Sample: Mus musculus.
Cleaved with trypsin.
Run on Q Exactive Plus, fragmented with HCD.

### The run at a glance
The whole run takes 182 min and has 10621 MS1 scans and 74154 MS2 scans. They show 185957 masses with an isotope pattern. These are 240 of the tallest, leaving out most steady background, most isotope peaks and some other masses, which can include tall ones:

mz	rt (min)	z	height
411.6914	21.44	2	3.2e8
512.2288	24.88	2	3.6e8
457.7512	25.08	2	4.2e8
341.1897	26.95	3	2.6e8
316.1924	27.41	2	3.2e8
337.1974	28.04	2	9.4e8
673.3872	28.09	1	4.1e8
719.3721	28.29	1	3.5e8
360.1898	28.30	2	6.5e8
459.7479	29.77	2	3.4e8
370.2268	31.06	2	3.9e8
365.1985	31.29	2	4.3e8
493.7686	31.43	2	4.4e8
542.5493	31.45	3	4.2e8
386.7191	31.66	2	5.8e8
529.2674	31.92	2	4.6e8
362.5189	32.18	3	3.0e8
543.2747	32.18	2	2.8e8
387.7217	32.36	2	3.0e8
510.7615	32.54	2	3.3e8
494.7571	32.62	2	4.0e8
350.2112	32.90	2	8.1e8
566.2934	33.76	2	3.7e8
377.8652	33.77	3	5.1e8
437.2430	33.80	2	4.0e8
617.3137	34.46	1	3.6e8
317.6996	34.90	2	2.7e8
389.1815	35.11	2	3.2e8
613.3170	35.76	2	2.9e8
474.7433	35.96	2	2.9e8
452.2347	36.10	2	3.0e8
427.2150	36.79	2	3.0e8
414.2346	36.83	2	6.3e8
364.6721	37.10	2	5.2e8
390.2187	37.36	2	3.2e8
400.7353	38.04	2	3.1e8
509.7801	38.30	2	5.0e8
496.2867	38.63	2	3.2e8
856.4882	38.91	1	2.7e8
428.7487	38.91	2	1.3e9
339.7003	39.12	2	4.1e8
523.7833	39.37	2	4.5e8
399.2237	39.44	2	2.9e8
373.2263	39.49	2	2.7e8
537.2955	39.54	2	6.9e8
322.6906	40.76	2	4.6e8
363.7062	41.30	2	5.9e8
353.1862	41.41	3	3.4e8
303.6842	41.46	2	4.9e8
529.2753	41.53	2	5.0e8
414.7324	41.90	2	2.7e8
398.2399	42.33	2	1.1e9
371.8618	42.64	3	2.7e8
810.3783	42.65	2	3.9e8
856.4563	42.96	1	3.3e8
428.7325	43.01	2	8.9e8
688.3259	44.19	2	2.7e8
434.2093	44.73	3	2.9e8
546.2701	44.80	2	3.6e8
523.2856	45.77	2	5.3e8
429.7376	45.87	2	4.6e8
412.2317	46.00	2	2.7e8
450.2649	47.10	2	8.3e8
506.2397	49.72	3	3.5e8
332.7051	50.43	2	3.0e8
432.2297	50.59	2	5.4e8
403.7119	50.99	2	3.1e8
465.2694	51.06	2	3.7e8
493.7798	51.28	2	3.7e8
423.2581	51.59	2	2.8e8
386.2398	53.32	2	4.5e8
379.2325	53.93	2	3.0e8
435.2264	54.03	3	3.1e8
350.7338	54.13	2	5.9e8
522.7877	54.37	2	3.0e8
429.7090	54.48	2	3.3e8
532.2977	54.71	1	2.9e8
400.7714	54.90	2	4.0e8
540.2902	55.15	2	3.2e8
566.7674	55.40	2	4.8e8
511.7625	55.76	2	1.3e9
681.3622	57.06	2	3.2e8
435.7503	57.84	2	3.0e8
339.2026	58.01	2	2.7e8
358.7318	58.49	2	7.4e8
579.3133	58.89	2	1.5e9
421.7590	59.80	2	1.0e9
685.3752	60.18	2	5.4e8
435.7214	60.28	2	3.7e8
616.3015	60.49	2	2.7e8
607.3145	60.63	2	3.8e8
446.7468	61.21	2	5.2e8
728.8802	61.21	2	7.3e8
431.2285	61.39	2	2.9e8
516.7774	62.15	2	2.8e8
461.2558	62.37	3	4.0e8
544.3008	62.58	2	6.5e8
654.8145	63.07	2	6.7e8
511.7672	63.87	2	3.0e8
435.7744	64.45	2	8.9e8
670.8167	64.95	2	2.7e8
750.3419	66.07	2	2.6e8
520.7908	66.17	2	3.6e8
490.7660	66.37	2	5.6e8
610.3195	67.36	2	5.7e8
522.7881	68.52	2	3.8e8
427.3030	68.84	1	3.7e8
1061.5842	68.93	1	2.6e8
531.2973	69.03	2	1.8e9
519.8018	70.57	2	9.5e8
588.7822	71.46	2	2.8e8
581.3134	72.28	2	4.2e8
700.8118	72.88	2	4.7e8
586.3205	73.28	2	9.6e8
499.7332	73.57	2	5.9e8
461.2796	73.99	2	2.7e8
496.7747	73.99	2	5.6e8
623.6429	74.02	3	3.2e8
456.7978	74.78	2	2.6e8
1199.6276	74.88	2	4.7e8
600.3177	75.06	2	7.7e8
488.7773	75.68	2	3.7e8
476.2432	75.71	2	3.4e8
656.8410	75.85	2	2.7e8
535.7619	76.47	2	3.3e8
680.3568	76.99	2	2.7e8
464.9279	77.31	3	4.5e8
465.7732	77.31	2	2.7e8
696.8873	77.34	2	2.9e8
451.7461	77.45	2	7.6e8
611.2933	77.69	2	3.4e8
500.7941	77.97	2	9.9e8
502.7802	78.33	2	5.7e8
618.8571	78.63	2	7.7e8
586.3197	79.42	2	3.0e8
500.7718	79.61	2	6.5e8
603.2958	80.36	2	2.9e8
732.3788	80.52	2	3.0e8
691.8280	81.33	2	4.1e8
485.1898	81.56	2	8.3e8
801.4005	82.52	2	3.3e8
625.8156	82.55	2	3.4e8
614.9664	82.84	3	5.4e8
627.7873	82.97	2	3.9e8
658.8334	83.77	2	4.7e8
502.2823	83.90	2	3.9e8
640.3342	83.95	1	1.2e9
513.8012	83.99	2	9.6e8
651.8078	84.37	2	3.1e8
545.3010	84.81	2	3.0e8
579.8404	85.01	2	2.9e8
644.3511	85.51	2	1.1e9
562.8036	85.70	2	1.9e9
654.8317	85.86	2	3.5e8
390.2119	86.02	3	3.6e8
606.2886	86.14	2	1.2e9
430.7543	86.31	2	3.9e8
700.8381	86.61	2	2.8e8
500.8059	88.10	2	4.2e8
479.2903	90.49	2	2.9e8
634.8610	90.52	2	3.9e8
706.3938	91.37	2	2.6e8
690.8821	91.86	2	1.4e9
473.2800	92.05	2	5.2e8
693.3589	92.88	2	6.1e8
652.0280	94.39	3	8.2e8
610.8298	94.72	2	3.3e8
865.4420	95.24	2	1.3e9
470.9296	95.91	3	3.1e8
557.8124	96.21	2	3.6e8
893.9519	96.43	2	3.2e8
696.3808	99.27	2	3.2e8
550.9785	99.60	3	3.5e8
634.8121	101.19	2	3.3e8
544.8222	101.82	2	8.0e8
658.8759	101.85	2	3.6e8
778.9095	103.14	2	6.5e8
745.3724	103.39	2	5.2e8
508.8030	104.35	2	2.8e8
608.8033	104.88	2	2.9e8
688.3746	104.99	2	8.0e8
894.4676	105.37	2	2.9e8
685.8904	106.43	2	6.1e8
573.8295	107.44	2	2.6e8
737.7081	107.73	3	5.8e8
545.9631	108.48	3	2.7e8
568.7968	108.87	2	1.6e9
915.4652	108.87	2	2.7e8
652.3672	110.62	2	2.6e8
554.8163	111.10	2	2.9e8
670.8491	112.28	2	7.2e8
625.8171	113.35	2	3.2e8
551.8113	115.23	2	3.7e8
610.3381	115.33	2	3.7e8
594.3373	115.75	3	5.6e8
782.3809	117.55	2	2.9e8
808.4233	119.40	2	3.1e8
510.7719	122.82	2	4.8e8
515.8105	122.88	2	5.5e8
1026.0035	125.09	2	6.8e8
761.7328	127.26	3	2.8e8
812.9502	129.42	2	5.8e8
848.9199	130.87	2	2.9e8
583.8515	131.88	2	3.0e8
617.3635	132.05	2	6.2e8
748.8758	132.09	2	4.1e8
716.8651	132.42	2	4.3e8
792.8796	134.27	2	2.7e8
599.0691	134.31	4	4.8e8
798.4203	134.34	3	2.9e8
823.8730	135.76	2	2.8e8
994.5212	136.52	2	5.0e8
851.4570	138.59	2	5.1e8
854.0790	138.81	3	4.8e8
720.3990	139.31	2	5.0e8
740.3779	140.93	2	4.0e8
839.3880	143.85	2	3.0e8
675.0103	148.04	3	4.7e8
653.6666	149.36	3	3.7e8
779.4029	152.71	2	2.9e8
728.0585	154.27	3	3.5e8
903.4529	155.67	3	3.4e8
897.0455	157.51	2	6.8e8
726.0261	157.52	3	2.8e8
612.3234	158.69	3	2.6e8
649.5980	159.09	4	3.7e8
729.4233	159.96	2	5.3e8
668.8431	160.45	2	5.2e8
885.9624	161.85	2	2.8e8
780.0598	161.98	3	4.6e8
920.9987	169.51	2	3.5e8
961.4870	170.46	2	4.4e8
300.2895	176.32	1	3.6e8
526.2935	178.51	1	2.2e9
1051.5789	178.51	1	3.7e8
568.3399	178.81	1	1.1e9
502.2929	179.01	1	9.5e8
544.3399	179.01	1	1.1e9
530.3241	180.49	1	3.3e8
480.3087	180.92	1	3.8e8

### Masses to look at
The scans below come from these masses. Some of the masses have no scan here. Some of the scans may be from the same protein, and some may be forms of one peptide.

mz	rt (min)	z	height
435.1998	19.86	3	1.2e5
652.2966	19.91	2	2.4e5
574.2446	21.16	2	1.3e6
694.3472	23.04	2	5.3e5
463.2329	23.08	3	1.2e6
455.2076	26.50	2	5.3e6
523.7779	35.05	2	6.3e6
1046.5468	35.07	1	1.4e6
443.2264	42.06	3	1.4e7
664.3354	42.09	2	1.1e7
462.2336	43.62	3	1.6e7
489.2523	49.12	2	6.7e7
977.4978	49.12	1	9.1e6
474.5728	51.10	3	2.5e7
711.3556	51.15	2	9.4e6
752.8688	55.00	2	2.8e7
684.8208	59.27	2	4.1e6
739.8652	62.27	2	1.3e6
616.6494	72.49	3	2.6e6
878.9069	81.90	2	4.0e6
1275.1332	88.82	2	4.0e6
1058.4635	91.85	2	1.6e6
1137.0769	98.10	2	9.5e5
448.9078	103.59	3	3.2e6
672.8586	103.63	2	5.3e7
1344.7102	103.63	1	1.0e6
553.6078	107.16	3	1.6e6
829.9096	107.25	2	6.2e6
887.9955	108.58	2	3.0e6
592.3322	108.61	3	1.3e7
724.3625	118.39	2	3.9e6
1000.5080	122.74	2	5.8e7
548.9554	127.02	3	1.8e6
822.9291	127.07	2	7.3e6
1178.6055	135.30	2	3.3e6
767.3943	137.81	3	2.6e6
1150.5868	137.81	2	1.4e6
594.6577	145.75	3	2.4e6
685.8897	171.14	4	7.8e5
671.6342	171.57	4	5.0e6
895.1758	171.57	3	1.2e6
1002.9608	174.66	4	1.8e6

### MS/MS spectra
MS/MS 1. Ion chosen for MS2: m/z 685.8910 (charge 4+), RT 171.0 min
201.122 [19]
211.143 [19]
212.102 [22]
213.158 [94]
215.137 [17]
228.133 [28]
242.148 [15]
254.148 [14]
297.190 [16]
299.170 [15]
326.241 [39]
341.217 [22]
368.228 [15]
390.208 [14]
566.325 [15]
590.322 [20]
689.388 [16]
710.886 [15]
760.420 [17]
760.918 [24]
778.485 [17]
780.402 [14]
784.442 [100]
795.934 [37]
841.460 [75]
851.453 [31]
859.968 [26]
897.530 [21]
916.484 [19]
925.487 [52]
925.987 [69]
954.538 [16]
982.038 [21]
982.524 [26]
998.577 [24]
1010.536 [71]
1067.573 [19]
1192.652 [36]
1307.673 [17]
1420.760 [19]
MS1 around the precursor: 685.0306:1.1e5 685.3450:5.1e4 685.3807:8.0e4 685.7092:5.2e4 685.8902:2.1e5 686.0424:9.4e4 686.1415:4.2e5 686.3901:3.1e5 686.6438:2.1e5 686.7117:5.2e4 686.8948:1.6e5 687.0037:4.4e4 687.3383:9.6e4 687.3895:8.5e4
Marked peaks: 211.143: int(PL), 212.102: int(GGP), 213.158: b2, 215.137: int(TI), 242.148: int(LAG), 299.170: int(QAV), 326.241: b3, 341.217: int(VLAG), 710.886: y11^2+, 760.420: y12^2+, 760.918: y12^2+ M+1, 778.485: b9, 784.442: y6, 795.934: y13^2+, 851.453: y14-NH3^2+, 859.968: y14^2+, 897.530: y7, 916.484: y15-H2O^2+, 925.487: y15^2+, 925.987: y15^2+ M+1, 982.038: y16^2+, 998.577: y8, 1010.536: y17^2+, 1192.652: y9, 1307.673: y10, 1420.760: y11
Best candidate: LVLAGGPLGIMQAVLDH(cam)TIPYLHVR
Conf.: medium
Other candidates: n/a

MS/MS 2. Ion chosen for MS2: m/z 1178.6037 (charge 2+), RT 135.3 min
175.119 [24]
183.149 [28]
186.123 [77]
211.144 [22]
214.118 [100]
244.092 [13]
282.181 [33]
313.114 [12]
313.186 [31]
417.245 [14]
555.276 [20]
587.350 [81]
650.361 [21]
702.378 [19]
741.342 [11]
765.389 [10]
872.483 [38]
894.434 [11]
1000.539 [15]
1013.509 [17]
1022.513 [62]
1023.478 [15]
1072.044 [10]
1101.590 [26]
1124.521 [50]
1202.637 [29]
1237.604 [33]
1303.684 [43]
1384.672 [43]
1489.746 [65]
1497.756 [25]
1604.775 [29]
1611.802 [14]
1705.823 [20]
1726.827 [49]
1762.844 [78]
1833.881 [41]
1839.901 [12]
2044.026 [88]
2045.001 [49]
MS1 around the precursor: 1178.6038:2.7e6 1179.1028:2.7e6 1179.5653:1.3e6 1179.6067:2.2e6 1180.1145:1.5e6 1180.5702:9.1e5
Marked peaks: 175.119: y1, 183.149: int(PL-CO), 186.123: a2, 211.144: int(PL), 214.118: b2, 282.181: int(PLA), 313.186: b3, 417.245: y3, 555.276: int(PLAGTD), 587.350: y5, 702.378: y6, 872.483: y8, 1000.539: y9, 1013.509: y20-H2O^2+, 1022.513: y20^2+, 1072.044: y21^2+, 1101.590: y10, 1202.637: y11, 1237.604: b13-H2O, 1303.684: y12, 1489.746: y14, 1604.775: y15, 1705.823: y16, 1762.844: y17, 1833.881: y18, 2044.026: y20
Best candidate: (cam)-GVVPLAGTDGETTTQGLDGLLER
Conf.: low
Other candidates: n/a

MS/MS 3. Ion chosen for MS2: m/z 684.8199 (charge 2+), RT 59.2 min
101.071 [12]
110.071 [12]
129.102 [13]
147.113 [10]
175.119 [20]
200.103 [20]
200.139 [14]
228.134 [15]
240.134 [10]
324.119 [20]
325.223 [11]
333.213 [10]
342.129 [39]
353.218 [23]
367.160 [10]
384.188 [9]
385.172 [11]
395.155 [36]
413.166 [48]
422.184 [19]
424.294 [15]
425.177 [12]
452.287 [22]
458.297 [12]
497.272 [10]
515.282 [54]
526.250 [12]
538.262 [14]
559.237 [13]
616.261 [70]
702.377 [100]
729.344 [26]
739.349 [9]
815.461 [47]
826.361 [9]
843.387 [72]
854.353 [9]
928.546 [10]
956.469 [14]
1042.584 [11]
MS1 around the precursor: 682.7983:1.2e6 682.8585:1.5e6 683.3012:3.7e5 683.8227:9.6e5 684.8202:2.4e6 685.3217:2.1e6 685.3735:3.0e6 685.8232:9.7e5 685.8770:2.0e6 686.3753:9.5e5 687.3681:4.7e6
Marked peaks: 101.071: imm. Q, 110.071: imm. H, 175.119: y1, 200.139: int(IN-CO), 228.134: int(IN), 324.119: b3-H2O, 342.129: b3, 385.172: a4, 395.155: b4-H2O, 413.166: b4, 422.184: y3, 526.250: b5, 559.237: y4, 616.261: y5, 729.344: y6, 826.361: y7-NH3, 843.387: y7, 956.469: y8
Best candidate: (pyro)-QETAINIGHSC(cam)R
Conf.: high
Other candidates: n/a

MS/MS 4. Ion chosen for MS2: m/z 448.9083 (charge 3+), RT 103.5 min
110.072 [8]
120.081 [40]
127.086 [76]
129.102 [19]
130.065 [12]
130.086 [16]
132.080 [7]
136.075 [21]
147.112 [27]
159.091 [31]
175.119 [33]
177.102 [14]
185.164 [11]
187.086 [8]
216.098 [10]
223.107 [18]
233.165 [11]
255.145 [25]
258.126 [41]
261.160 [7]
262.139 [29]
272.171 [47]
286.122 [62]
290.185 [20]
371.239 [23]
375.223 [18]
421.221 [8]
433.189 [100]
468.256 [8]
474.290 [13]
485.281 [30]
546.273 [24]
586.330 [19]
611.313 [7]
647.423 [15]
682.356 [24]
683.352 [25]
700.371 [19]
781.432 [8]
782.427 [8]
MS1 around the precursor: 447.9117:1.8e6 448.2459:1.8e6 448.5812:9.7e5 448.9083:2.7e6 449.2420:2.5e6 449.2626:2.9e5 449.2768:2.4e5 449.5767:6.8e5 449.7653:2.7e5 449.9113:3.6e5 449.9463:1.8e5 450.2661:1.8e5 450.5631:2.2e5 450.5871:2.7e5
Marked peaks: 120.081: imm. F, 127.086: a1, 175.119: y1, 216.098: int(NT), 233.165: int(FI-CO), 255.145: y2-NH3, 258.126: a2, 261.160: int(FI), 272.171: y2, 286.122: b2, 371.239: y3, 433.189: b3, 468.256: y4-NH3, 485.281: y4, 546.273: b4, 586.330: y5, 682.356: y6-H2O, 683.352: y6-NH3, 700.371: y6, 781.432: y7-H2O
Best candidate: (cam)-PMFIVNTNVPR
Conf.: medium
Other candidates: n/a

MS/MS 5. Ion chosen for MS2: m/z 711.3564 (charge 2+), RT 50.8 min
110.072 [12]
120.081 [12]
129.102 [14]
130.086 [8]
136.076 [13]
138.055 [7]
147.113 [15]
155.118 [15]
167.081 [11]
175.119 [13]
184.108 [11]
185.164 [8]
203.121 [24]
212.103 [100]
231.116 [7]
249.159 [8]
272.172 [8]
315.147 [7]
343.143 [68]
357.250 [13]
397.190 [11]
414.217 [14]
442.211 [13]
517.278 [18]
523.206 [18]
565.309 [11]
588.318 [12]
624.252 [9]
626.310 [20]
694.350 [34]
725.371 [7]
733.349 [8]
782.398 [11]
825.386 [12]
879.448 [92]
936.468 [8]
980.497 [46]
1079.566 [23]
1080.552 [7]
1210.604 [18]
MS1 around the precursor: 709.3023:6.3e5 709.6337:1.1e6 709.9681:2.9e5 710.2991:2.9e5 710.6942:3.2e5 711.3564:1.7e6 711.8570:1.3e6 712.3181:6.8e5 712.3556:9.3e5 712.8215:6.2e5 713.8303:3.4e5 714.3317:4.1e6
Marked peaks: 110.072: imm. H, 129.102: y1-H2O, 130.086: y1-NH3, 147.113: y1, 184.108: a2, 203.121: int(MV-CO), 212.103: b2, 231.116: int(MV), 315.147: a3, 343.143: b3, 357.250: y3, 414.217: a4, 442.211: b4, 517.278: y4, 523.206: int(PGHAC(cam)), 588.318: y5, 725.371: y6, 782.398: y7, 879.448: y8, 980.497: y9, 1079.566: y10, 1210.604: y11
Best candidate: PNMVTPGHAC(cam)PIK
Conf.: high
Other candidates: n/a

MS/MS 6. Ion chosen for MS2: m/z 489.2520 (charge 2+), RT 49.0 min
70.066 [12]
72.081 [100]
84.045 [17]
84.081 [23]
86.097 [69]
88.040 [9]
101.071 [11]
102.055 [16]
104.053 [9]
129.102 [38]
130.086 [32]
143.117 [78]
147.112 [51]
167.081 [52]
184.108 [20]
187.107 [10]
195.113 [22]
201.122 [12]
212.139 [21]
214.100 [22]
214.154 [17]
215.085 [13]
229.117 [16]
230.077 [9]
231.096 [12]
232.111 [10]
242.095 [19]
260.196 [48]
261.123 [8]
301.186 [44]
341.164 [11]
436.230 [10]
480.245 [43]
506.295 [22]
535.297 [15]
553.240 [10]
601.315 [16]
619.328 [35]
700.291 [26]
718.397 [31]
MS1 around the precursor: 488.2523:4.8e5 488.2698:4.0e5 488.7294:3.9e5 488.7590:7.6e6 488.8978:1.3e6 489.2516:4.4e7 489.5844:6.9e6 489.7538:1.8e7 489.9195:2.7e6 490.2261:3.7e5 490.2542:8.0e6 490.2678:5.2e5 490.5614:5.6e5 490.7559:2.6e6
Marked peaks: 72.081: imm. V, 84.045: imm. E-H2O, 84.081: imm. K-NH3, 86.097: imm. L/I, 101.071: a1, 102.055: imm. E, 104.053: imm. M, 129.102: y1-H2O, 130.086: y1-NH3, 147.112: y1, 201.122: int(VE-CO), 229.117: int(VE), 231.096: int(ET), 232.111: a2, 242.095: b2-H2O, 260.196: y2, 341.164: b3-H2O, 480.245: p-H2O^2+, 601.315: y5-H2O, 619.328: y5, 700.291: b6-H2O, 718.397: y6
Best candidate: QMVETELK
Conf.: high
Other candidates: n/a

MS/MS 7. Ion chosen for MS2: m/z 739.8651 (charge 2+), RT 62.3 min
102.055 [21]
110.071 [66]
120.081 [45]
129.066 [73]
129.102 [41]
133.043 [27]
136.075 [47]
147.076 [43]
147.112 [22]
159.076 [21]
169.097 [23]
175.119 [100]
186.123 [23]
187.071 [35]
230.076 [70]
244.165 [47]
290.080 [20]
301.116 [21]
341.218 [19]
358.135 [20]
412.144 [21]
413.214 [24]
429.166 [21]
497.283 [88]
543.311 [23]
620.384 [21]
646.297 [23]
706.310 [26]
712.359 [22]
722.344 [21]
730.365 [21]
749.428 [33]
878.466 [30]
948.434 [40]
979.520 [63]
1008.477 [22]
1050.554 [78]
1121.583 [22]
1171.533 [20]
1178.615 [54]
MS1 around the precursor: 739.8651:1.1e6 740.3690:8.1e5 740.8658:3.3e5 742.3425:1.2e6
Marked peaks: 102.055: imm. E, 120.081: imm. F, 129.066: int(AG), 175.119: y1, 230.076: b2, 301.116: b3, 358.135: b4, 412.144: b5-NH3, 429.166: b5, 620.384: y4, 749.428: y5, 878.466: y6, 979.520: y7, 1050.554: y8, 1121.583: y9, 1178.615: y10
Best candidate: DNAGAATEEFIK(cam)R
Conf.: medium
Other candidates: n/a

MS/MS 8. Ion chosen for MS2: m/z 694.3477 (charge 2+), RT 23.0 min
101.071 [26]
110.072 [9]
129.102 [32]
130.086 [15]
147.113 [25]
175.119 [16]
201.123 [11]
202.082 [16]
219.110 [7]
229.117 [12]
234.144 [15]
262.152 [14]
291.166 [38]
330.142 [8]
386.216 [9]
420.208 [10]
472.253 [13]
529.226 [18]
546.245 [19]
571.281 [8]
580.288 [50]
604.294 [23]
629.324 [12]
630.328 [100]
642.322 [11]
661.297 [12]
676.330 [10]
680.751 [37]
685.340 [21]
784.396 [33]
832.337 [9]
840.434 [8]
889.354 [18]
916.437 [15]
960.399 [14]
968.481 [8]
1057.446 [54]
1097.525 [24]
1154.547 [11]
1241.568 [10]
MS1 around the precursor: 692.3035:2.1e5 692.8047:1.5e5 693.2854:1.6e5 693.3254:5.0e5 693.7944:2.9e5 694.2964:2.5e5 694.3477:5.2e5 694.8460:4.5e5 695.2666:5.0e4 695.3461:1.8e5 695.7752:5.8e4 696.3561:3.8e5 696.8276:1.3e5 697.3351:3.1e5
Marked peaks: 129.102: y1-H2O, 130.086: y1-NH3, 147.113: y1, 201.123: a2, 229.117: b2, 234.144: y2, 291.166: y3, 420.208: y4, 472.253: b4, 571.281: y11-H2O^2+, 580.288: y11^2+, 604.294: y6, 685.340: p-H2O^2+, 784.396: b7, 916.437: y9, 968.481: b9, 1097.525: b10, 1154.547: b11, 1241.568: b12
Best candidate: VESRPTNPSEGSK
Conf.: high
Other candidates: n/a

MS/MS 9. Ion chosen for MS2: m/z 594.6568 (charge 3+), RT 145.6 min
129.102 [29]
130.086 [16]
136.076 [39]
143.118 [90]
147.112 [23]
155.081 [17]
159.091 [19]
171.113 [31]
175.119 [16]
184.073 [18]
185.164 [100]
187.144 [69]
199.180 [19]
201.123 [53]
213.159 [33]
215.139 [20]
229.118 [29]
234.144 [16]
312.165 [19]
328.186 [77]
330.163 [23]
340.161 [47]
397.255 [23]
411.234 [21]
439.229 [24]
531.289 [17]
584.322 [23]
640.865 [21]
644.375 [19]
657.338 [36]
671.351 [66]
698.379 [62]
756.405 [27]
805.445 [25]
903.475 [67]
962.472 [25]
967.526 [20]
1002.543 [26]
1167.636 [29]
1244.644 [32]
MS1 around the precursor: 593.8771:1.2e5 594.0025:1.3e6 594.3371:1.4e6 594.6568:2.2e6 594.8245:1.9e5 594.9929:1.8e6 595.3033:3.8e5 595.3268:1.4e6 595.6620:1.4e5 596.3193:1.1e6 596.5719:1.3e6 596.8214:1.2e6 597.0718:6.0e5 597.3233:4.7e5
Marked peaks: 129.102: y1-H2O, 130.086: y1-NH3, 147.112: y1, 185.164: a2, 213.159: b2, 328.186: b3, 340.161: int(PGGGA), 397.255: y3, 439.229: int(PGGGAV), 657.338: y5, 671.351: y13^2+, 756.405: y6, 903.475: y7, 1002.543: y8, 1244.644: y12
Best candidate: VIDLPGGGAVFVMEHLK
Conf.: high
Other candidates: n/a

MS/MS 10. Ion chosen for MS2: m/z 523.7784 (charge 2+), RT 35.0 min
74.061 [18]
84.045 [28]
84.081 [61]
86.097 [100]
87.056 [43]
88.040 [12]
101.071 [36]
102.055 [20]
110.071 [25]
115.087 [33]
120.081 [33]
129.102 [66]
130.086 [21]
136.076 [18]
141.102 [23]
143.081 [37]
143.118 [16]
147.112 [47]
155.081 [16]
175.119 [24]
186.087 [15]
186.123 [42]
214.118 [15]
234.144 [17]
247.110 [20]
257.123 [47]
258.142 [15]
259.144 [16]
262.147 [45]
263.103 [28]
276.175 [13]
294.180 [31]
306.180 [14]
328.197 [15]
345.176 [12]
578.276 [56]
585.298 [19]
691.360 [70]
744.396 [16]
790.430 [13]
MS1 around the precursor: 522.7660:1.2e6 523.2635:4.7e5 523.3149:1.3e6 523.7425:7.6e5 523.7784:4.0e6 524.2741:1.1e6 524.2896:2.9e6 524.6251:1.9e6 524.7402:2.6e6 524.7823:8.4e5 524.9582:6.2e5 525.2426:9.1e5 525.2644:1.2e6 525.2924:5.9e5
Marked peaks: 84.045: imm. E-H2O, 84.081: imm. K-NH3, 86.097: imm. L/I, 87.056: imm. N, 101.071: imm. Q, 102.055: imm. E, 115.087: a2, 129.102: y1-H2O, 130.086: y1-NH3, 143.081: b2, 147.112: y1, 234.144: y2, 257.123: b3, 345.176: y3-H2O, 578.276: y5, 691.360: y6, 790.430: y7
Best candidate: AANVLSQESK
Conf.: high
Other candidates: n/a

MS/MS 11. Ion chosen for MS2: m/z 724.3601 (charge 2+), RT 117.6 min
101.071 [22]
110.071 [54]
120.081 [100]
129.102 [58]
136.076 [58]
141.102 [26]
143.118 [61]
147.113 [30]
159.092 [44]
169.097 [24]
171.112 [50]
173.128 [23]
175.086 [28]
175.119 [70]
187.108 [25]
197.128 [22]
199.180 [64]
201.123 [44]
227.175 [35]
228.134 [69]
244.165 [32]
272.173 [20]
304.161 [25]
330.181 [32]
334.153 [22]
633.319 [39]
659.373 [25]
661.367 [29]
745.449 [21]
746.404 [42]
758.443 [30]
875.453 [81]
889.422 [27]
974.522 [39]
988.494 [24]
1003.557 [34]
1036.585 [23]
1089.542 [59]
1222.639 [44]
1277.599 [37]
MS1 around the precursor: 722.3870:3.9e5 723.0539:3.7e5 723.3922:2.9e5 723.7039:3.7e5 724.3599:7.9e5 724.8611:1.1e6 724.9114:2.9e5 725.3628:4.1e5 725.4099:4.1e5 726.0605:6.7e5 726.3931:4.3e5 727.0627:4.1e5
Marked peaks: 143.118: a2, 171.112: b2, 175.119: y1, 228.134: b3, 304.161: y2, 633.319: y5, 746.404: y6, 875.453: y7, 974.522: y8, 1089.542: y9, 1277.599: y11
Best candidate: VAGMDVELTVEER
Conf.: high
Other candidates: n/a

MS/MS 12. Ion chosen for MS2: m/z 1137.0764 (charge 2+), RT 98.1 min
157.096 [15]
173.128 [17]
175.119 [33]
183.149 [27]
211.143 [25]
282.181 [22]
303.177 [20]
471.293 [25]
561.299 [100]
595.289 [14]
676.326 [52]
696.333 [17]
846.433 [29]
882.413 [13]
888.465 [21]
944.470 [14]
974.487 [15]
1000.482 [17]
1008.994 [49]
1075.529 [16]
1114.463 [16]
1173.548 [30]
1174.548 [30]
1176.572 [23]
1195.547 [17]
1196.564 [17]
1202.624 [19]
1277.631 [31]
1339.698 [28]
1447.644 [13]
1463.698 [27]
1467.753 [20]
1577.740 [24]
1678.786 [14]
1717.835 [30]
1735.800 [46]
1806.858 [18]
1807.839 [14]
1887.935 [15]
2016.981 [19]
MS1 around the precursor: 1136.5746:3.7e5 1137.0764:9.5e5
Marked peaks: 175.119: y1, 888.465: y7, 944.470: y17^2+, 1000.482: b20^2+, 1202.624: y10, 1339.698: y11, 1467.753: y13, 1717.835: y15, 1887.935: y17
Best candidate: ASGAVGLSYGAHSNLC(cam)VNQIVR
Conf.: fairly high
Other candidates: n/a

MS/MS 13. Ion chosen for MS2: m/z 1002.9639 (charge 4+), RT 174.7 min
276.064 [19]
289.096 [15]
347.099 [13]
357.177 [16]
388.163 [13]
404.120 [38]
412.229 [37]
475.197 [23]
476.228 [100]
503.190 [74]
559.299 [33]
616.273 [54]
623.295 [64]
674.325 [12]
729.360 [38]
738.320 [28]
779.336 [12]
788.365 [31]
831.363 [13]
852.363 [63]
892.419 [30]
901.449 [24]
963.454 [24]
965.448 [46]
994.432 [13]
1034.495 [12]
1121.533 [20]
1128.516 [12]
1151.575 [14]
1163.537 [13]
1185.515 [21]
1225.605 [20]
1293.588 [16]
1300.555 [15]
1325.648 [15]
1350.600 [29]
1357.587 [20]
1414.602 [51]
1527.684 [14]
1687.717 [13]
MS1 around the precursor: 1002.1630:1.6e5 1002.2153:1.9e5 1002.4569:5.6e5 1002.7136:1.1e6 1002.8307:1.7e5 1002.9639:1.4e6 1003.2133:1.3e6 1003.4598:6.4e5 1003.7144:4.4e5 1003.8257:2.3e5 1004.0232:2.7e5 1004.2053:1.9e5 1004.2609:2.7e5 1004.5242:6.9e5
Marked peaks: 276.064: b2, 289.096: int(QC(cam)), 347.099: b3, 357.177: int(ALDG), 388.163: int(C(cam)AGV), 404.120: b4, 412.229: y4-CH4SO, 475.197: a5, 476.228: y4, 503.190: b5, 559.299: y5-CH4SO, 616.273: b6, 623.295: y5, 674.325: y6-CH4SO, 729.360: b7, 738.320: y6, 788.365: y7-CH4SO, 852.363: y7, 892.419: b8, 901.449: y8-CH4SO, 963.454: b9, 965.448: y8, 1034.495: b10, 1121.533: y10-CH4SO, 1128.516: y9, 1163.537: b11, 1293.588: y12-CH4SO, 1300.555: y11, 1350.600: y13-CH4SO, 1357.587: y12, 1414.602: y13, 1527.684: y14, 1687.717: y15
Best candidate: DC(cam)AGVILYAAEC(cam)ATQVALDGIQC(cam)LGGN(deam)GYINDFPM(ox)GR at M+2
Conf.: fairly high
Other candidates: n/a

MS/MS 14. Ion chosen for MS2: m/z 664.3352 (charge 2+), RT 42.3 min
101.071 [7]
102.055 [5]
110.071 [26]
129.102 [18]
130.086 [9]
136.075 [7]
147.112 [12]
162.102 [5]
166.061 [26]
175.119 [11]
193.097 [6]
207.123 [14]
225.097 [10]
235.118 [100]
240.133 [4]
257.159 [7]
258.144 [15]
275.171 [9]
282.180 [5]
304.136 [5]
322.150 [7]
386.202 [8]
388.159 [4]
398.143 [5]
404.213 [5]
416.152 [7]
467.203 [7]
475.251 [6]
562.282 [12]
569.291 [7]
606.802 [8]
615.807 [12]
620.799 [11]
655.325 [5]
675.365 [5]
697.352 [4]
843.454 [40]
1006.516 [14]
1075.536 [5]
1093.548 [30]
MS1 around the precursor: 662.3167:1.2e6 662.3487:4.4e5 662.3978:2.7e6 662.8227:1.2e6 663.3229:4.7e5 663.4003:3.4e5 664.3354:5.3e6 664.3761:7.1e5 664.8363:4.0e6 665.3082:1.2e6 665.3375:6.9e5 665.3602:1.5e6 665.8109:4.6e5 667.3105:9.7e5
Marked peaks: 101.071: imm. Q, 102.055: imm. E, 110.071: imm. H, 129.102: y1-H2O, 130.086: y1-NH3, 136.075: imm. Y, 147.112: y1, 207.123: a2, 225.097: int(HS), 235.118: b2, 257.159: y2-H2O, 258.144: y2-NH3, 275.171: y2, 282.180: int(PAL), 304.136: b3-H2O, 322.150: b3, 386.202: y3-H2O, 388.159: int(HSY), 404.213: y3, 467.203: b4-H2O, 475.251: y4, 562.282: y5, 569.291: int(PALSAE), 606.802: y11-H2O^2+, 615.807: y11^2+, 655.325: p-H2O^2+, 675.365: y6, 843.454: y8, 1006.516: y9, 1075.536: y10-H2O, 1093.548: y10
Best candidate: PHSYPALSAEQK
Conf.: high
Other candidates: n/a

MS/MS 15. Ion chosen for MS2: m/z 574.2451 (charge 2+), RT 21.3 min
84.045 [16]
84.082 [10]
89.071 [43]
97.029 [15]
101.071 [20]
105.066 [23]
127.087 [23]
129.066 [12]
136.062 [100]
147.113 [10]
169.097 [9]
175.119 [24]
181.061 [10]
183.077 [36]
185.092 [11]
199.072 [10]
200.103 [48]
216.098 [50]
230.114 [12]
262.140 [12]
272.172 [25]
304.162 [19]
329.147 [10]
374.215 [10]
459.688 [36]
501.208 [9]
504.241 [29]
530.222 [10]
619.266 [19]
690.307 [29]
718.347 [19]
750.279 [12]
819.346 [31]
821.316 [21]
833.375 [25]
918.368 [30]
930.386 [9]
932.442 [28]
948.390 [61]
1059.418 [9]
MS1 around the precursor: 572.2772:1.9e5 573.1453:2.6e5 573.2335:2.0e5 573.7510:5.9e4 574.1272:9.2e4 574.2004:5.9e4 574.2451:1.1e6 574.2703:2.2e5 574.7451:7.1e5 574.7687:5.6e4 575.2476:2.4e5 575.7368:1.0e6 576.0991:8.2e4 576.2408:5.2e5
Marked peaks: 84.045: imm. E-H2O, 101.071: imm. Q, 175.119: y1, 183.077: b2-NH3, 200.103: b2, 304.162: y2, 329.147: b3, 504.241: y4, 530.222: y9-NH3^2+, 619.266: y5, 690.307: y6, 819.346: y7, 930.386: y8-H2O, 948.390: y8, 1059.418: y9-NH3
Best candidate: AQEEADAEER
Conf.: high
Other candidates: n/a

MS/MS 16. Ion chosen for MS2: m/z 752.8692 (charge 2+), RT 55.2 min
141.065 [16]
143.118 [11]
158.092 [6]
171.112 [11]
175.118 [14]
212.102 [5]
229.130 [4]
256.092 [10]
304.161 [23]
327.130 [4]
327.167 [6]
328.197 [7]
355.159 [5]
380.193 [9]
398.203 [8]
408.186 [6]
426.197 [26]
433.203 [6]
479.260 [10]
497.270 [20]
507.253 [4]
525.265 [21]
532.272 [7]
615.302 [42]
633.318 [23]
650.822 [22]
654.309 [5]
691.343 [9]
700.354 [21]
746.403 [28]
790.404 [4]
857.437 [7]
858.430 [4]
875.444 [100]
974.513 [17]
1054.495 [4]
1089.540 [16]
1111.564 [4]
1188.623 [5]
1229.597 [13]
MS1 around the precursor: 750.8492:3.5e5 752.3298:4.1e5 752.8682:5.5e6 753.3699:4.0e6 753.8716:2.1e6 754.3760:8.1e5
Marked peaks: 158.092: y1-NH3, 175.118: y1, 304.161: y2, 433.203: y3, 532.272: y4, 633.318: y5, 746.403: y6, 857.437: y7-H2O, 875.444: y7, 974.513: y8, 1089.540: y9
Best candidate: (cam)-VAGMDVELTVEER
Conf.: low
Other candidates: VAGM(cam)DVELTVEER (very low)
The site of the modification is ambiguous.

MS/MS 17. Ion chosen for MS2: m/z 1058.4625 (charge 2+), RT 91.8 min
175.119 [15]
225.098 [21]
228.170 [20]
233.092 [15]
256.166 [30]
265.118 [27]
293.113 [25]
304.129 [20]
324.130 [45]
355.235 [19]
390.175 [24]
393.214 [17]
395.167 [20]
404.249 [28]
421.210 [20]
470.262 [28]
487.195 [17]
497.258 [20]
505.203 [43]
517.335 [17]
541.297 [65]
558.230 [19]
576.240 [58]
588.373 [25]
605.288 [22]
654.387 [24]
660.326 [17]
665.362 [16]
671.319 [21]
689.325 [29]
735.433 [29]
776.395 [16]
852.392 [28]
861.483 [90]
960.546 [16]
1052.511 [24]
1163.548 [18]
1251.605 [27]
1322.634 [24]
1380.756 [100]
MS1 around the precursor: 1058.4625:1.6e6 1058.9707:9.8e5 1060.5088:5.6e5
Marked peaks: 265.118: a2, 293.113: b2, 324.130: int(AN(deam)H), 390.175: y3, 395.167: int(AN(deam)HA), 487.195: y4-H2O, 505.203: y4, 576.240: y5, 689.325: y6, 852.392: y7, 1052.511: y9, 1251.605: y11, 1322.634: y12
Best candidate: YEGSGDGGAAAQSLYIAN(deam)HAY
Conf.: fairly high
Other candidates: n/a

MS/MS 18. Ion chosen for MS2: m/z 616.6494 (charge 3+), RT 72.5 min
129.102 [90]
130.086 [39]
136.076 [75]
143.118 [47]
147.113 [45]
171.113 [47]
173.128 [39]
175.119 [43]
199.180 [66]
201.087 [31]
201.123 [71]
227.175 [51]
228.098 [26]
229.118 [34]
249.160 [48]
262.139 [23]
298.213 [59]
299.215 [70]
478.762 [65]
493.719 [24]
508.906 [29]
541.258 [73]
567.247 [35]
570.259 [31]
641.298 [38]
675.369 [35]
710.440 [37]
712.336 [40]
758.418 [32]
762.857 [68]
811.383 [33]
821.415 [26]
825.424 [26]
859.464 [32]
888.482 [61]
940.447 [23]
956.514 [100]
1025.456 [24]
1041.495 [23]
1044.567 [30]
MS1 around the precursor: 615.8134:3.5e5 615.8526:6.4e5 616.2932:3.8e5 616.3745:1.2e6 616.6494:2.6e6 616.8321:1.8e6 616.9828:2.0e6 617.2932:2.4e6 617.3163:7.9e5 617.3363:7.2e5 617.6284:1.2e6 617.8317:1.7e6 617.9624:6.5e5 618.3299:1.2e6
Marked peaks: 129.102: y1-H2O, 130.086: y1-NH3, 147.113: y1, 199.180: a2, 227.175: b2, 262.139: y2, 508.906: y14^3+, 541.258: y15^3+, 762.857: y14^2+, 811.383: y15^2+, 821.415: y7
Best candidate: LLPPDAEGPHGQFVQDK
Conf.: fairly high
Other candidates: n/a

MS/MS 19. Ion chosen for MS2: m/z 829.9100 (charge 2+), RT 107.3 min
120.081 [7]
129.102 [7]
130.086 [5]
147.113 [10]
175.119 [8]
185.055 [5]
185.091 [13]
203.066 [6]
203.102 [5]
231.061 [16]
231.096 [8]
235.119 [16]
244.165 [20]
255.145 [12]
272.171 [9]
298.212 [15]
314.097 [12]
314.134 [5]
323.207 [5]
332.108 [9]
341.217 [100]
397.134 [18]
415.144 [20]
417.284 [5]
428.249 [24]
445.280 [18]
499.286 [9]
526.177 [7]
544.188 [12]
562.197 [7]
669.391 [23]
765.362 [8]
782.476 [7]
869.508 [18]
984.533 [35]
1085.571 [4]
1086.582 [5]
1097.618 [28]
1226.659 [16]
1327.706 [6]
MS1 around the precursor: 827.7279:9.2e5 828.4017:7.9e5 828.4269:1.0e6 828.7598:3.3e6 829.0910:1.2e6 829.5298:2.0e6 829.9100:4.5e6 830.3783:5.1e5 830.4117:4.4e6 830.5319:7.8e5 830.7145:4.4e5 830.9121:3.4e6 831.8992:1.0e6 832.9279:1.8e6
Marked peaks: 129.102: y1-H2O, 130.086: y1-NH3, 147.113: y1, 185.091: int(SP), 203.066: a2, 203.102: int(TT), 231.061: b2, 231.096: int(TE), 244.165: y2, 314.097: b3-H2O, 323.207: y3-H2O, 332.108: b3, 341.217: y3, 415.144: b4-H2O, 428.249: y4, 499.286: y5, 544.188: b5-H2O, 562.197: b5, 669.391: y7, 782.476: y8, 869.508: y9, 984.533: y10, 1097.618: y11, 1226.659: y12, 1327.706: y13
Best candidate: DDTTELDSLGLASPPK
Conf.: high
Other candidates: n/a

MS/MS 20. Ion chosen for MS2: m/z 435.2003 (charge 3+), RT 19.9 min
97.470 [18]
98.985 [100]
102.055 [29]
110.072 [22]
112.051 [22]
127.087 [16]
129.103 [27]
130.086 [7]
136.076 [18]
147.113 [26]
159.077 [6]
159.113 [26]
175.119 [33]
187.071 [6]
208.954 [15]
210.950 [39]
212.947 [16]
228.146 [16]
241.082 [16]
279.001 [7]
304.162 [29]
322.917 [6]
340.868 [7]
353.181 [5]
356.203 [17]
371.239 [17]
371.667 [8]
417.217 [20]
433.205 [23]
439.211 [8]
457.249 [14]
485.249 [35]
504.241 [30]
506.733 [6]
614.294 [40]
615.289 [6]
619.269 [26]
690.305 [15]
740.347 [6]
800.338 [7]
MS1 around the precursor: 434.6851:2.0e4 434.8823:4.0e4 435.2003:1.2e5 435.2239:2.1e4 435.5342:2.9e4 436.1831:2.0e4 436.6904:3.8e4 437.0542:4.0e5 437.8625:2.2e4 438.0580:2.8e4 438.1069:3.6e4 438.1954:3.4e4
Against scan 15, the neutral mass is about 156.10 Da heavier. The peaks in common include scan 15's y1, y2, y4, y5 and y6. Moved by the same mass: that scan's b2 to 356.203 (b3 here), b3 to 485.249 (b4 here).
Marked peaks: 102.055: imm. E, 175.119: y1, 228.146: b2, 304.162: y2, 356.203: b3, 433.205: y3, 457.249: a4, 485.249: b4, 504.241: y4, 614.294: b5, 619.269: y5, 690.305: y6
Best candidate: RAQEEADAEER
Conf.: high
Other candidates: n/a

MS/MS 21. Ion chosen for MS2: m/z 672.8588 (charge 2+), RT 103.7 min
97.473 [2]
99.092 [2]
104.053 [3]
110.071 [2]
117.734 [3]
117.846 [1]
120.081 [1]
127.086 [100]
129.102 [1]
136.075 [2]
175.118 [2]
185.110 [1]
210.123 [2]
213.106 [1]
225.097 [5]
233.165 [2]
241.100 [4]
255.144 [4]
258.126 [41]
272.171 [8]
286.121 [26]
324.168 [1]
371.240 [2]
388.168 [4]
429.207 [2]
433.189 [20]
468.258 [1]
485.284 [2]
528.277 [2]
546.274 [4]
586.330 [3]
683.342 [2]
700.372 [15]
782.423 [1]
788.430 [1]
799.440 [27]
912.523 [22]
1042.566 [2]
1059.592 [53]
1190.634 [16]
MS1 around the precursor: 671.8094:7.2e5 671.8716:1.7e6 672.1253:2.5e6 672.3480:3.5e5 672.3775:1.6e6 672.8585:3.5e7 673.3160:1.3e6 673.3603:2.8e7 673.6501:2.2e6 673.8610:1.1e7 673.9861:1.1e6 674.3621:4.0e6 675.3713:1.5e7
Marked peaks: 104.053: imm. M, 120.081: imm. F, 127.086: a1, 175.118: y1, 255.144: y2-NH3, 258.126: a2, 272.171: y2, 286.121: b2, 371.240: y3, 429.207: int(VNTN), 433.189: b3, 468.258: y4-NH3, 485.284: y4, 546.274: b4, 586.330: y5, 683.342: y6-NH3, 700.372: y6, 799.440: y7, 912.523: y8, 1042.566: y9-NH3, 1059.592: y9, 1190.634: y10
Best candidate: (cam)-PMFIVNTNVPR
Conf.: fairly high
Other candidates: n/a

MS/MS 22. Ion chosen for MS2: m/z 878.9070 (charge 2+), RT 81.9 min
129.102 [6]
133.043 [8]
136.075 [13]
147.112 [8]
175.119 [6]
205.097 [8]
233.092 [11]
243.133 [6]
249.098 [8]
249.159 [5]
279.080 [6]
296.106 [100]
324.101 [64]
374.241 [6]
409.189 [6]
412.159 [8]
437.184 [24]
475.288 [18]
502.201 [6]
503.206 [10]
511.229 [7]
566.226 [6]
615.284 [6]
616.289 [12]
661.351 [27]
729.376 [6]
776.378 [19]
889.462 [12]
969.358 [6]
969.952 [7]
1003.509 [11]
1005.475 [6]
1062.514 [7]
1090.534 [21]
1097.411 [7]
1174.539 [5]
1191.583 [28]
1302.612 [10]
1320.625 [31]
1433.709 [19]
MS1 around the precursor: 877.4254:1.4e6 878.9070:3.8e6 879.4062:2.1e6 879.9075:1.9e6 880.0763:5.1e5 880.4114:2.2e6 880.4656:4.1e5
Marked peaks: 129.102: y1-H2O, 133.043: a1, 136.075: imm. Y, 147.112: y1, 243.133: int(IE), 296.106: a2, 324.101: b2, 374.241: y3, 409.189: a3, 437.184: b3, 475.288: y4, 566.226: b4, 661.351: y6, 776.378: y7, 889.462: y8, 1003.509: y9, 1090.534: y10, 1191.583: y11, 1302.612: y12-H2O, 1320.625: y12, 1433.709: y13
Best candidate: C(cam)YIETSNLDGETNLK
Conf.: high
Other candidates: n/a

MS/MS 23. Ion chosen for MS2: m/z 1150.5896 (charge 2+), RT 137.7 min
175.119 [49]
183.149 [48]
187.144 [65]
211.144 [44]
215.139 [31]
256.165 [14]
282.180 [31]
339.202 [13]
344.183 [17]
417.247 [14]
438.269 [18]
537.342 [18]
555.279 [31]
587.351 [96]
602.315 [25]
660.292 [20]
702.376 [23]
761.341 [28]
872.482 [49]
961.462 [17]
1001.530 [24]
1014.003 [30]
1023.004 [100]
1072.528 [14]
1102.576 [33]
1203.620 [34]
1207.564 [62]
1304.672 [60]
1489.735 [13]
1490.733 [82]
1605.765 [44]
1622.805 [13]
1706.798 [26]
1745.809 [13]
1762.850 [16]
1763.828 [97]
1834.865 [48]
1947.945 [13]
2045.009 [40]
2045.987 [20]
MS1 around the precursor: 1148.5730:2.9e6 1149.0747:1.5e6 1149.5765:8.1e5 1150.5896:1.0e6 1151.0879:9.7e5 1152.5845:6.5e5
Marked peaks: 175.119: y1, 183.149: int(PL-CO), 211.144: int(PL), 256.165: b3, 282.180: int(PLA), 339.202: int(PLAG), 417.247: y3, 537.342: b6, 555.279: int(PLAGTD), 587.351: y5, 602.315: y11^2+, 702.376: y6, 872.482: y8, 1001.530: y9, 1014.003: y20-H2O^2+, 1023.004: y20^2+, 1072.528: y21^2+, 1102.576: y10, 1203.620: y11, 1304.672: y12, 1490.733: y14, 1605.765: y15, 1706.798: y16, 1745.809: y17-H2O, 1763.828: y17, 1834.865: y18, 1947.945: y19, 2045.009: y20
Best candidate: GVVPLAGTDGETTTQ(deam)GLDGLLER
Conf.: high
Other candidates: n/a

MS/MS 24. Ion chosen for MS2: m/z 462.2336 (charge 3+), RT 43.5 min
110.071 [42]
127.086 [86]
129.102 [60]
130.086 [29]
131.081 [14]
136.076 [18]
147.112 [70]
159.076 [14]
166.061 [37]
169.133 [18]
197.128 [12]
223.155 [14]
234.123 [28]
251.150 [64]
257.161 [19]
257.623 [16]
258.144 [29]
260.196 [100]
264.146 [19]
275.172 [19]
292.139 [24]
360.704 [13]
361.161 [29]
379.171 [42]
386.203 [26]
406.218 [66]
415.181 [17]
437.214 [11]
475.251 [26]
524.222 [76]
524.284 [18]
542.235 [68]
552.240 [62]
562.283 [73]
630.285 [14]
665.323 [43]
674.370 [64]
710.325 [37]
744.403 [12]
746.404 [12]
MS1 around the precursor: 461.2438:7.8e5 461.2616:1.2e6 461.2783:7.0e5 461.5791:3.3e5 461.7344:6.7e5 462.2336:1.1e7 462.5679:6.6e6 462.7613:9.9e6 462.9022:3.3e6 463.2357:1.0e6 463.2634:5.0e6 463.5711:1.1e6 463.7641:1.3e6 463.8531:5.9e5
Compared with scan 14, this peptide measures about 57.02 Da heavier. The peaks in common include scan 14's y1, y2, y4 and y5. Moved by the same mass: scan 14's b2 to 292.139, b3 to 379.171.
Marked peaks: 110.071: imm. H, 127.086: a1, 129.102: y1-H2O, 130.086: y1-NH3, 131.081: int(SA-CO), 136.076: imm. Y, 147.112: y1, 159.076: int(SA), 257.161: y2-H2O, 258.144: y2-NH3, 264.146: a2, 275.172: y2, 292.139: b2, 361.161: b3-H2O, 379.171: b3, 386.203: y3-H2O, 475.251: y4, 524.222: b4-H2O, 542.235: b4, 562.283: y5, 710.325: b6, 746.404: y7
Best candidate: (cam)-PHSYPALSAEQK
Conf.: medium
Other candidates: PH(cam)SYPALSAEQK (very low)
The site of the modification is ambiguous.

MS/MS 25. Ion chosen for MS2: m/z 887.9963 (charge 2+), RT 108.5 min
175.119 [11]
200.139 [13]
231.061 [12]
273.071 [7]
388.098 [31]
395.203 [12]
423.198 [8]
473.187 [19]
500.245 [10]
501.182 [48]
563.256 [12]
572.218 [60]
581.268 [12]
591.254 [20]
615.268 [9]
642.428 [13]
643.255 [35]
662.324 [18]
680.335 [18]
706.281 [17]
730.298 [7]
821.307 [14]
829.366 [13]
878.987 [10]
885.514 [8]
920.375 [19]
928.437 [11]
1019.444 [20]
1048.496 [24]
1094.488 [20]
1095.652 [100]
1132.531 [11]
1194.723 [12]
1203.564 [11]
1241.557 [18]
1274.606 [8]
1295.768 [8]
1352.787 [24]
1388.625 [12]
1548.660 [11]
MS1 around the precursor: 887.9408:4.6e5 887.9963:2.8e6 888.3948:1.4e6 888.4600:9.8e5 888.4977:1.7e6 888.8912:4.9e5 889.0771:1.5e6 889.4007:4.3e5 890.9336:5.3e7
Marked peaks: 175.119: y1, 395.203: a4, 423.198: b4, 563.256: b6-H2O, 581.268: b6, 642.428: y5, 662.324: b7-H2O, 680.335: b7, 878.987: p-H2O^2+, 885.514: y8, 1095.652: y10, 1194.723: y11, 1295.768: y12, 1352.787: y13
Best candidate: LDGHGTVPLGADQILLR
Conf.: fairly high
Other candidates: n/a

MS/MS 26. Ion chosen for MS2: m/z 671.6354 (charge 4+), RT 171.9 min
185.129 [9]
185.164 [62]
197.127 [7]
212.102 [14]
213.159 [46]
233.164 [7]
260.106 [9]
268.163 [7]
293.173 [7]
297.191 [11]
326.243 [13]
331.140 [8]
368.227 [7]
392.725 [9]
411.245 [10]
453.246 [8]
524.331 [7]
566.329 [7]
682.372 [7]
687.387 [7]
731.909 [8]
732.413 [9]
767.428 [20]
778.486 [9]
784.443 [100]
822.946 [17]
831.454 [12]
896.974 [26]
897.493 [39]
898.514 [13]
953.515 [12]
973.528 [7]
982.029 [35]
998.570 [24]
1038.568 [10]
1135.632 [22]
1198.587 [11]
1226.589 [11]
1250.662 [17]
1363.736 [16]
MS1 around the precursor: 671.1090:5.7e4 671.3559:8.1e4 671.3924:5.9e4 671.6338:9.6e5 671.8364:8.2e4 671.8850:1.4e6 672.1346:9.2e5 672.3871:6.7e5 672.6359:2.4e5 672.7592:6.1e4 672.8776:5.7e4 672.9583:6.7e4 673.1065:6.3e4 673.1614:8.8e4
Marked peaks: 185.129: int(LA), 185.164: a2, 212.102: int(GGP), 213.159: b2, 260.106: int(MQ), 268.163: int(GPL), 326.243: b3, 331.140: int(MQA), 392.725: y6^2+, 411.245: y3, 524.331: y4, 682.372: y11^2+, 687.387: y5, 731.909: y12^2+, 732.413: y12^2+ M+1, 767.428: y13^2+, 778.486: b9, 784.443: y6, 822.946: y14-NH3^2+, 831.454: y14^2+, 896.974: y15^2+, 953.515: y16^2+, 982.029: y17^2+, 998.570: y8, 1038.568: y18^2+, 1135.632: y9, 1250.662: y10, 1363.736: y11
Best candidate: LVLAGGPLGIMQAVLDHTIPYLHVR
Conf.: high
Other candidates: n/a

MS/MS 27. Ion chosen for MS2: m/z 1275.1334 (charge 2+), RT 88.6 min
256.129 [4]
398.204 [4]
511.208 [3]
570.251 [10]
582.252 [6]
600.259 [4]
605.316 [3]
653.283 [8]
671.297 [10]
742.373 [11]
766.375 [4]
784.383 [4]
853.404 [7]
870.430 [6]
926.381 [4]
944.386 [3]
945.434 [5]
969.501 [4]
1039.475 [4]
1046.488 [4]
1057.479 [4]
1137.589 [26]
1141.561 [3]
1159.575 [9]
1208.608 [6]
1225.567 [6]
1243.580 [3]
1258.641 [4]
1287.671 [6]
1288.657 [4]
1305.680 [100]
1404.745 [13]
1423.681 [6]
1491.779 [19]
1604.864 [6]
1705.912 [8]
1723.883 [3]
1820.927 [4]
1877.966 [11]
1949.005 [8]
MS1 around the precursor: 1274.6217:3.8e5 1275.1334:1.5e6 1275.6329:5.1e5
Marked peaks: none made
Best candidate: no confident match

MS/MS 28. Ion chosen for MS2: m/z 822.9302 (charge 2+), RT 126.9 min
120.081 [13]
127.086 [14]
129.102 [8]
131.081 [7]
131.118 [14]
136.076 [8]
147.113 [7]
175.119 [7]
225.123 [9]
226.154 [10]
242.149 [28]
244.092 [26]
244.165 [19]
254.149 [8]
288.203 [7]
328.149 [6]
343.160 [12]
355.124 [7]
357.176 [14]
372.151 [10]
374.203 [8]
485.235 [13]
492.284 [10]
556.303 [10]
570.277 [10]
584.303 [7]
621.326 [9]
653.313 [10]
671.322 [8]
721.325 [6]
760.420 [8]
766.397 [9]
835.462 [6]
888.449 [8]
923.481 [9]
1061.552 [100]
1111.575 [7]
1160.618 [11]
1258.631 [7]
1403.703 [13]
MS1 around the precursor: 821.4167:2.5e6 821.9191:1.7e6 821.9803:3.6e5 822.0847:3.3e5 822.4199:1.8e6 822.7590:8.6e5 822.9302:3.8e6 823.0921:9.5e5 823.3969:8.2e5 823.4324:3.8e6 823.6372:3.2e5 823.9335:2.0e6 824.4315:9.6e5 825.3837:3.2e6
Marked peaks: 129.102: y1-H2O, 147.113: y1, 225.123: b2-NH3, 242.149: b2, 244.092: int(QD), 328.149: int(PET), 343.160: int(DQV), 357.176: b3, 372.151: int(QDQ), 485.235: b4, 492.284: y4, 570.277: int(PETIE), 584.303: b5, 621.326: y5, 671.322: int(PETIET), 835.462: y7, 1061.552: y9, 1160.618: y10, 1403.703: y12
Best candidate: LQDQVPETIETLMK
Conf.: high
Other candidates: n/a

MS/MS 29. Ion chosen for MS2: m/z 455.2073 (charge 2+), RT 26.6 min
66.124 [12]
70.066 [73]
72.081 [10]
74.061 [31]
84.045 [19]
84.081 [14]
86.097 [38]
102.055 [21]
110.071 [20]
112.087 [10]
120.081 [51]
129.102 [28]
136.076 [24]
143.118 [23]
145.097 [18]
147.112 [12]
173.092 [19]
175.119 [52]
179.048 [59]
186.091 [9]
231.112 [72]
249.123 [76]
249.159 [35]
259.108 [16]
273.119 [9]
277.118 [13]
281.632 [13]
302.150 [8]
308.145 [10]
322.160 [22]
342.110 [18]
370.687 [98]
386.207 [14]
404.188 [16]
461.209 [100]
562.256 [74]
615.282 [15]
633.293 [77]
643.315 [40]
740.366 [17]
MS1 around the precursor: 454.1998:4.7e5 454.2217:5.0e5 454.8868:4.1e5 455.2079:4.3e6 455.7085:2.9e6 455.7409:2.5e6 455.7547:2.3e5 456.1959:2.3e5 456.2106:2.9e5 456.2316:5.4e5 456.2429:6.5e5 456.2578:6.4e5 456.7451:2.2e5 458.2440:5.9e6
Marked peaks: 74.061: imm. T, 84.045: imm. E-H2O, 102.055: a1, 112.087: imm. R-NH3, 120.081: imm. F, 145.097: int(AT-CO), 173.092: int(AT), 175.119: y1, 249.123: a2, 259.108: b2-H2O, 273.119: y2-NH3, 277.118: b2, 281.632: y5^2+, 308.145: y6-H2O^2+, 404.188: y3, 461.209: y4, 562.256: y5, 615.282: y6-H2O, 633.293: y6
Best candidate: EFATGNDR
Conf.: high
Other candidates: n/a

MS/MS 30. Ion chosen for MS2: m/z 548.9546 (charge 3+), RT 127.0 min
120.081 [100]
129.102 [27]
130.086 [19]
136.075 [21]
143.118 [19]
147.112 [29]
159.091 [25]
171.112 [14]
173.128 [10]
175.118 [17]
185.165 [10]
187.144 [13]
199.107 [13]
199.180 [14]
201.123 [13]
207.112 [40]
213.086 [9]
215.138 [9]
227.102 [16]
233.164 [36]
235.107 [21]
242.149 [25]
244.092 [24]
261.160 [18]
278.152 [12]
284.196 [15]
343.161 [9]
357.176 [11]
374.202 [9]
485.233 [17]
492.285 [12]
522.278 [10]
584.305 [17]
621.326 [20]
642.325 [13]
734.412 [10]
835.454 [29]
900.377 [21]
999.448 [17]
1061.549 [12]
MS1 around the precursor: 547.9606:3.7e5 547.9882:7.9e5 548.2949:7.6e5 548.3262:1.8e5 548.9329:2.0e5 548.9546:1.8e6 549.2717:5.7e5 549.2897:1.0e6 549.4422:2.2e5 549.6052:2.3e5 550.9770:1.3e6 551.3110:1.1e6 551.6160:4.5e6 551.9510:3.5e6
Same neutral mass as scan 28, in a different charge state and at about the same time. Recurring here: that scan's b3, b4, b5, y1, y4, y5, y7 and y9.
Marked peaks: 129.102: y1-H2O, 130.086: y1-NH3, 147.112: y1, 242.149: b2, 278.152: y2, 343.161: int(DQV), 357.176: b3, 485.233: b4, 492.285: y4, 522.278: y9-H2O^2+, 584.305: b5, 621.326: y5, 734.412: y6, 835.454: y7, 1061.549: y9
Best candidate: LQDQVPETIETLMK
Conf.: high
Other candidates: n/a

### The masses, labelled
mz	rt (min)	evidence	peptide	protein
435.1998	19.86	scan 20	RAQEEADAEER	Vgf
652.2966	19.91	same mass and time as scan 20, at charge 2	RAQEEADAEER	Vgf
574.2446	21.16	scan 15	AQEEADAEER	Vgf
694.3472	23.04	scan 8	VESRPTNPSEGSK	Trappc9
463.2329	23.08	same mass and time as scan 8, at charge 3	VESRPTNPSEGSK	Trappc9
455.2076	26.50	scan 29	EFATGNDR	Ywhae
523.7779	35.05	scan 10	AANVLSQESK	Ivd
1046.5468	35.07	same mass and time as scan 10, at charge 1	AANVLSQESK	Ivd
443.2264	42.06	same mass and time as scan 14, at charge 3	PHSYPALSAEQK	Aldoc
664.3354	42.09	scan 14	PHSYPALSAEQK	Aldoc
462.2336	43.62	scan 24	(cam)-PHSYPALSAEQK (uncertain)	Aldoc, if the peptide is right
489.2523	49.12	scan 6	QMVETELK	Ywhae
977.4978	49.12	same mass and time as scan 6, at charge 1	QMVETELK	Ywhae
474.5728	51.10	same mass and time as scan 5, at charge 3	PNMVTPGHAC(cam)PIK	Aldoc
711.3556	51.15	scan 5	PNMVTPGHAC(cam)PIK	Aldoc
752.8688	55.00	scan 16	(cam)-VAGMDVELTVEER (only a guess)	Ywhae, if the peptide is right
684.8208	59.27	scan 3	(pyro)-QETAINIGHSC(cam)R	Atp8a1
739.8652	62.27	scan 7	DNAGAATEEFIK(cam)R (uncertain)	Aldoc, if the peptide is right
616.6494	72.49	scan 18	LLPPDAEGPHGQFVQDK	Cbr1
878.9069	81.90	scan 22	C(cam)YIETSNLDGETNLK	Atp8a1
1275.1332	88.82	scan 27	unknown	-
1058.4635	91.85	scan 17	YEGSGDGGAAAQSLYIAN(deam)HAY	Aldoc
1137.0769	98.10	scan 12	ASGAVGLSYGAHSNLC(cam)VNQIVR	Ivd
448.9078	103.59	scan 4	(cam)-PMFIVNTNVPR (uncertain)	Mif, if the peptide is right
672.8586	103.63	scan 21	(cam)-PMFIVNTNVPR	Mif
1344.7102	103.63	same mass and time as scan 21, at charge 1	(cam)-PMFIVNTNVPR	Mif
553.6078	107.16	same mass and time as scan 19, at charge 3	DDTTELDSLGLASPPK	Predicted gene, 56451 (A0A338P6I9)
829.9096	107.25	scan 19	DDTTELDSLGLASPPK	Predicted gene, 56451 (A0A338P6I9)
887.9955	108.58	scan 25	LDGHGTVPLGADQILLR	Atp8a1
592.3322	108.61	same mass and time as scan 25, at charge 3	LDGHGTVPLGADQILLR	Atp8a1
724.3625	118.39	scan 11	VAGMDVELTVEER	Ywhae
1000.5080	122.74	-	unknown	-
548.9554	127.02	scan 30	LQDQVPETIETLMK	Atp8a1
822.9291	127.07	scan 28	LQDQVPETIETLMK	Atp8a1
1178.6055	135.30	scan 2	(cam)-GVVPLAGTDGETTTQGLDGLLER (uncertain)	Aldoc, if the peptide is right
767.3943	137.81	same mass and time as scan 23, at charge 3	GVVPLAGTDGETTTQ(deam)GLDGLLER	Aldoc
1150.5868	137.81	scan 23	GVVPLAGTDGETTTQ(deam)GLDGLLER	Aldoc
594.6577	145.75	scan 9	VIDLPGGGAVFVMEHLK	Fn3k
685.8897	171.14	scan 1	LVLAGGPLGIMQAVLDH(cam)TIPYLHVR (uncertain)	Ivd, if the peptide is right
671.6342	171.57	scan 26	LVLAGGPLGIMQAVLDHTIPYLHVR	Ivd
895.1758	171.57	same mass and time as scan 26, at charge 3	LVLAGGPLGIMQAVLDHTIPYLHVR	Ivd
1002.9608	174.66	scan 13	DC(cam)AGVILYAAEC(cam)ATQVALDGIQC(cam)LGGN(deam)GYINDFPM(ox)GR at M+2	Ivd

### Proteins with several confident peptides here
- Scans 3, 22, 25, 28 and 30: 4 peptides of Phospholipid-transporting ATPase IA (Atp8a1, P70704). These scans cover residues 181-195, 237-253, 663-676 and 689-700 of its 1164 residues.
- Scans 5, 14, 17 and 23: 4 peptides of Fructose-bisphosphate aldolase C (Aldoc, P05063). These scans cover residues 2-13, 112-134, 231-243 and 343-363 of its 363 residues. Scans 2, 7 and 24 may belong here too.
- Scans 6, 11 and 29: 3 peptides of 14-3-3 protein epsilon (Ywhae, P62259). These scans cover residues 30-42, 87-94 and 134-141 of its 255 residues. Scan 16 may belong here too.
- Scans 10, 12, 13 and 26: 4 peptides of Isovaleryl-CoA dehydrogenase, mitochondrial (Ivd, Q9JHI5). These scans cover residues 119-140, 263-272, 286-310 and 357-393 of its 424 residues. Scan 1 may belong here too.
- Scans 15 and 20: 2 peptides of Neurosecretory protein VGF (Vgf, Q0VGU4). These scans cover residues 587-597 of its 617 residues.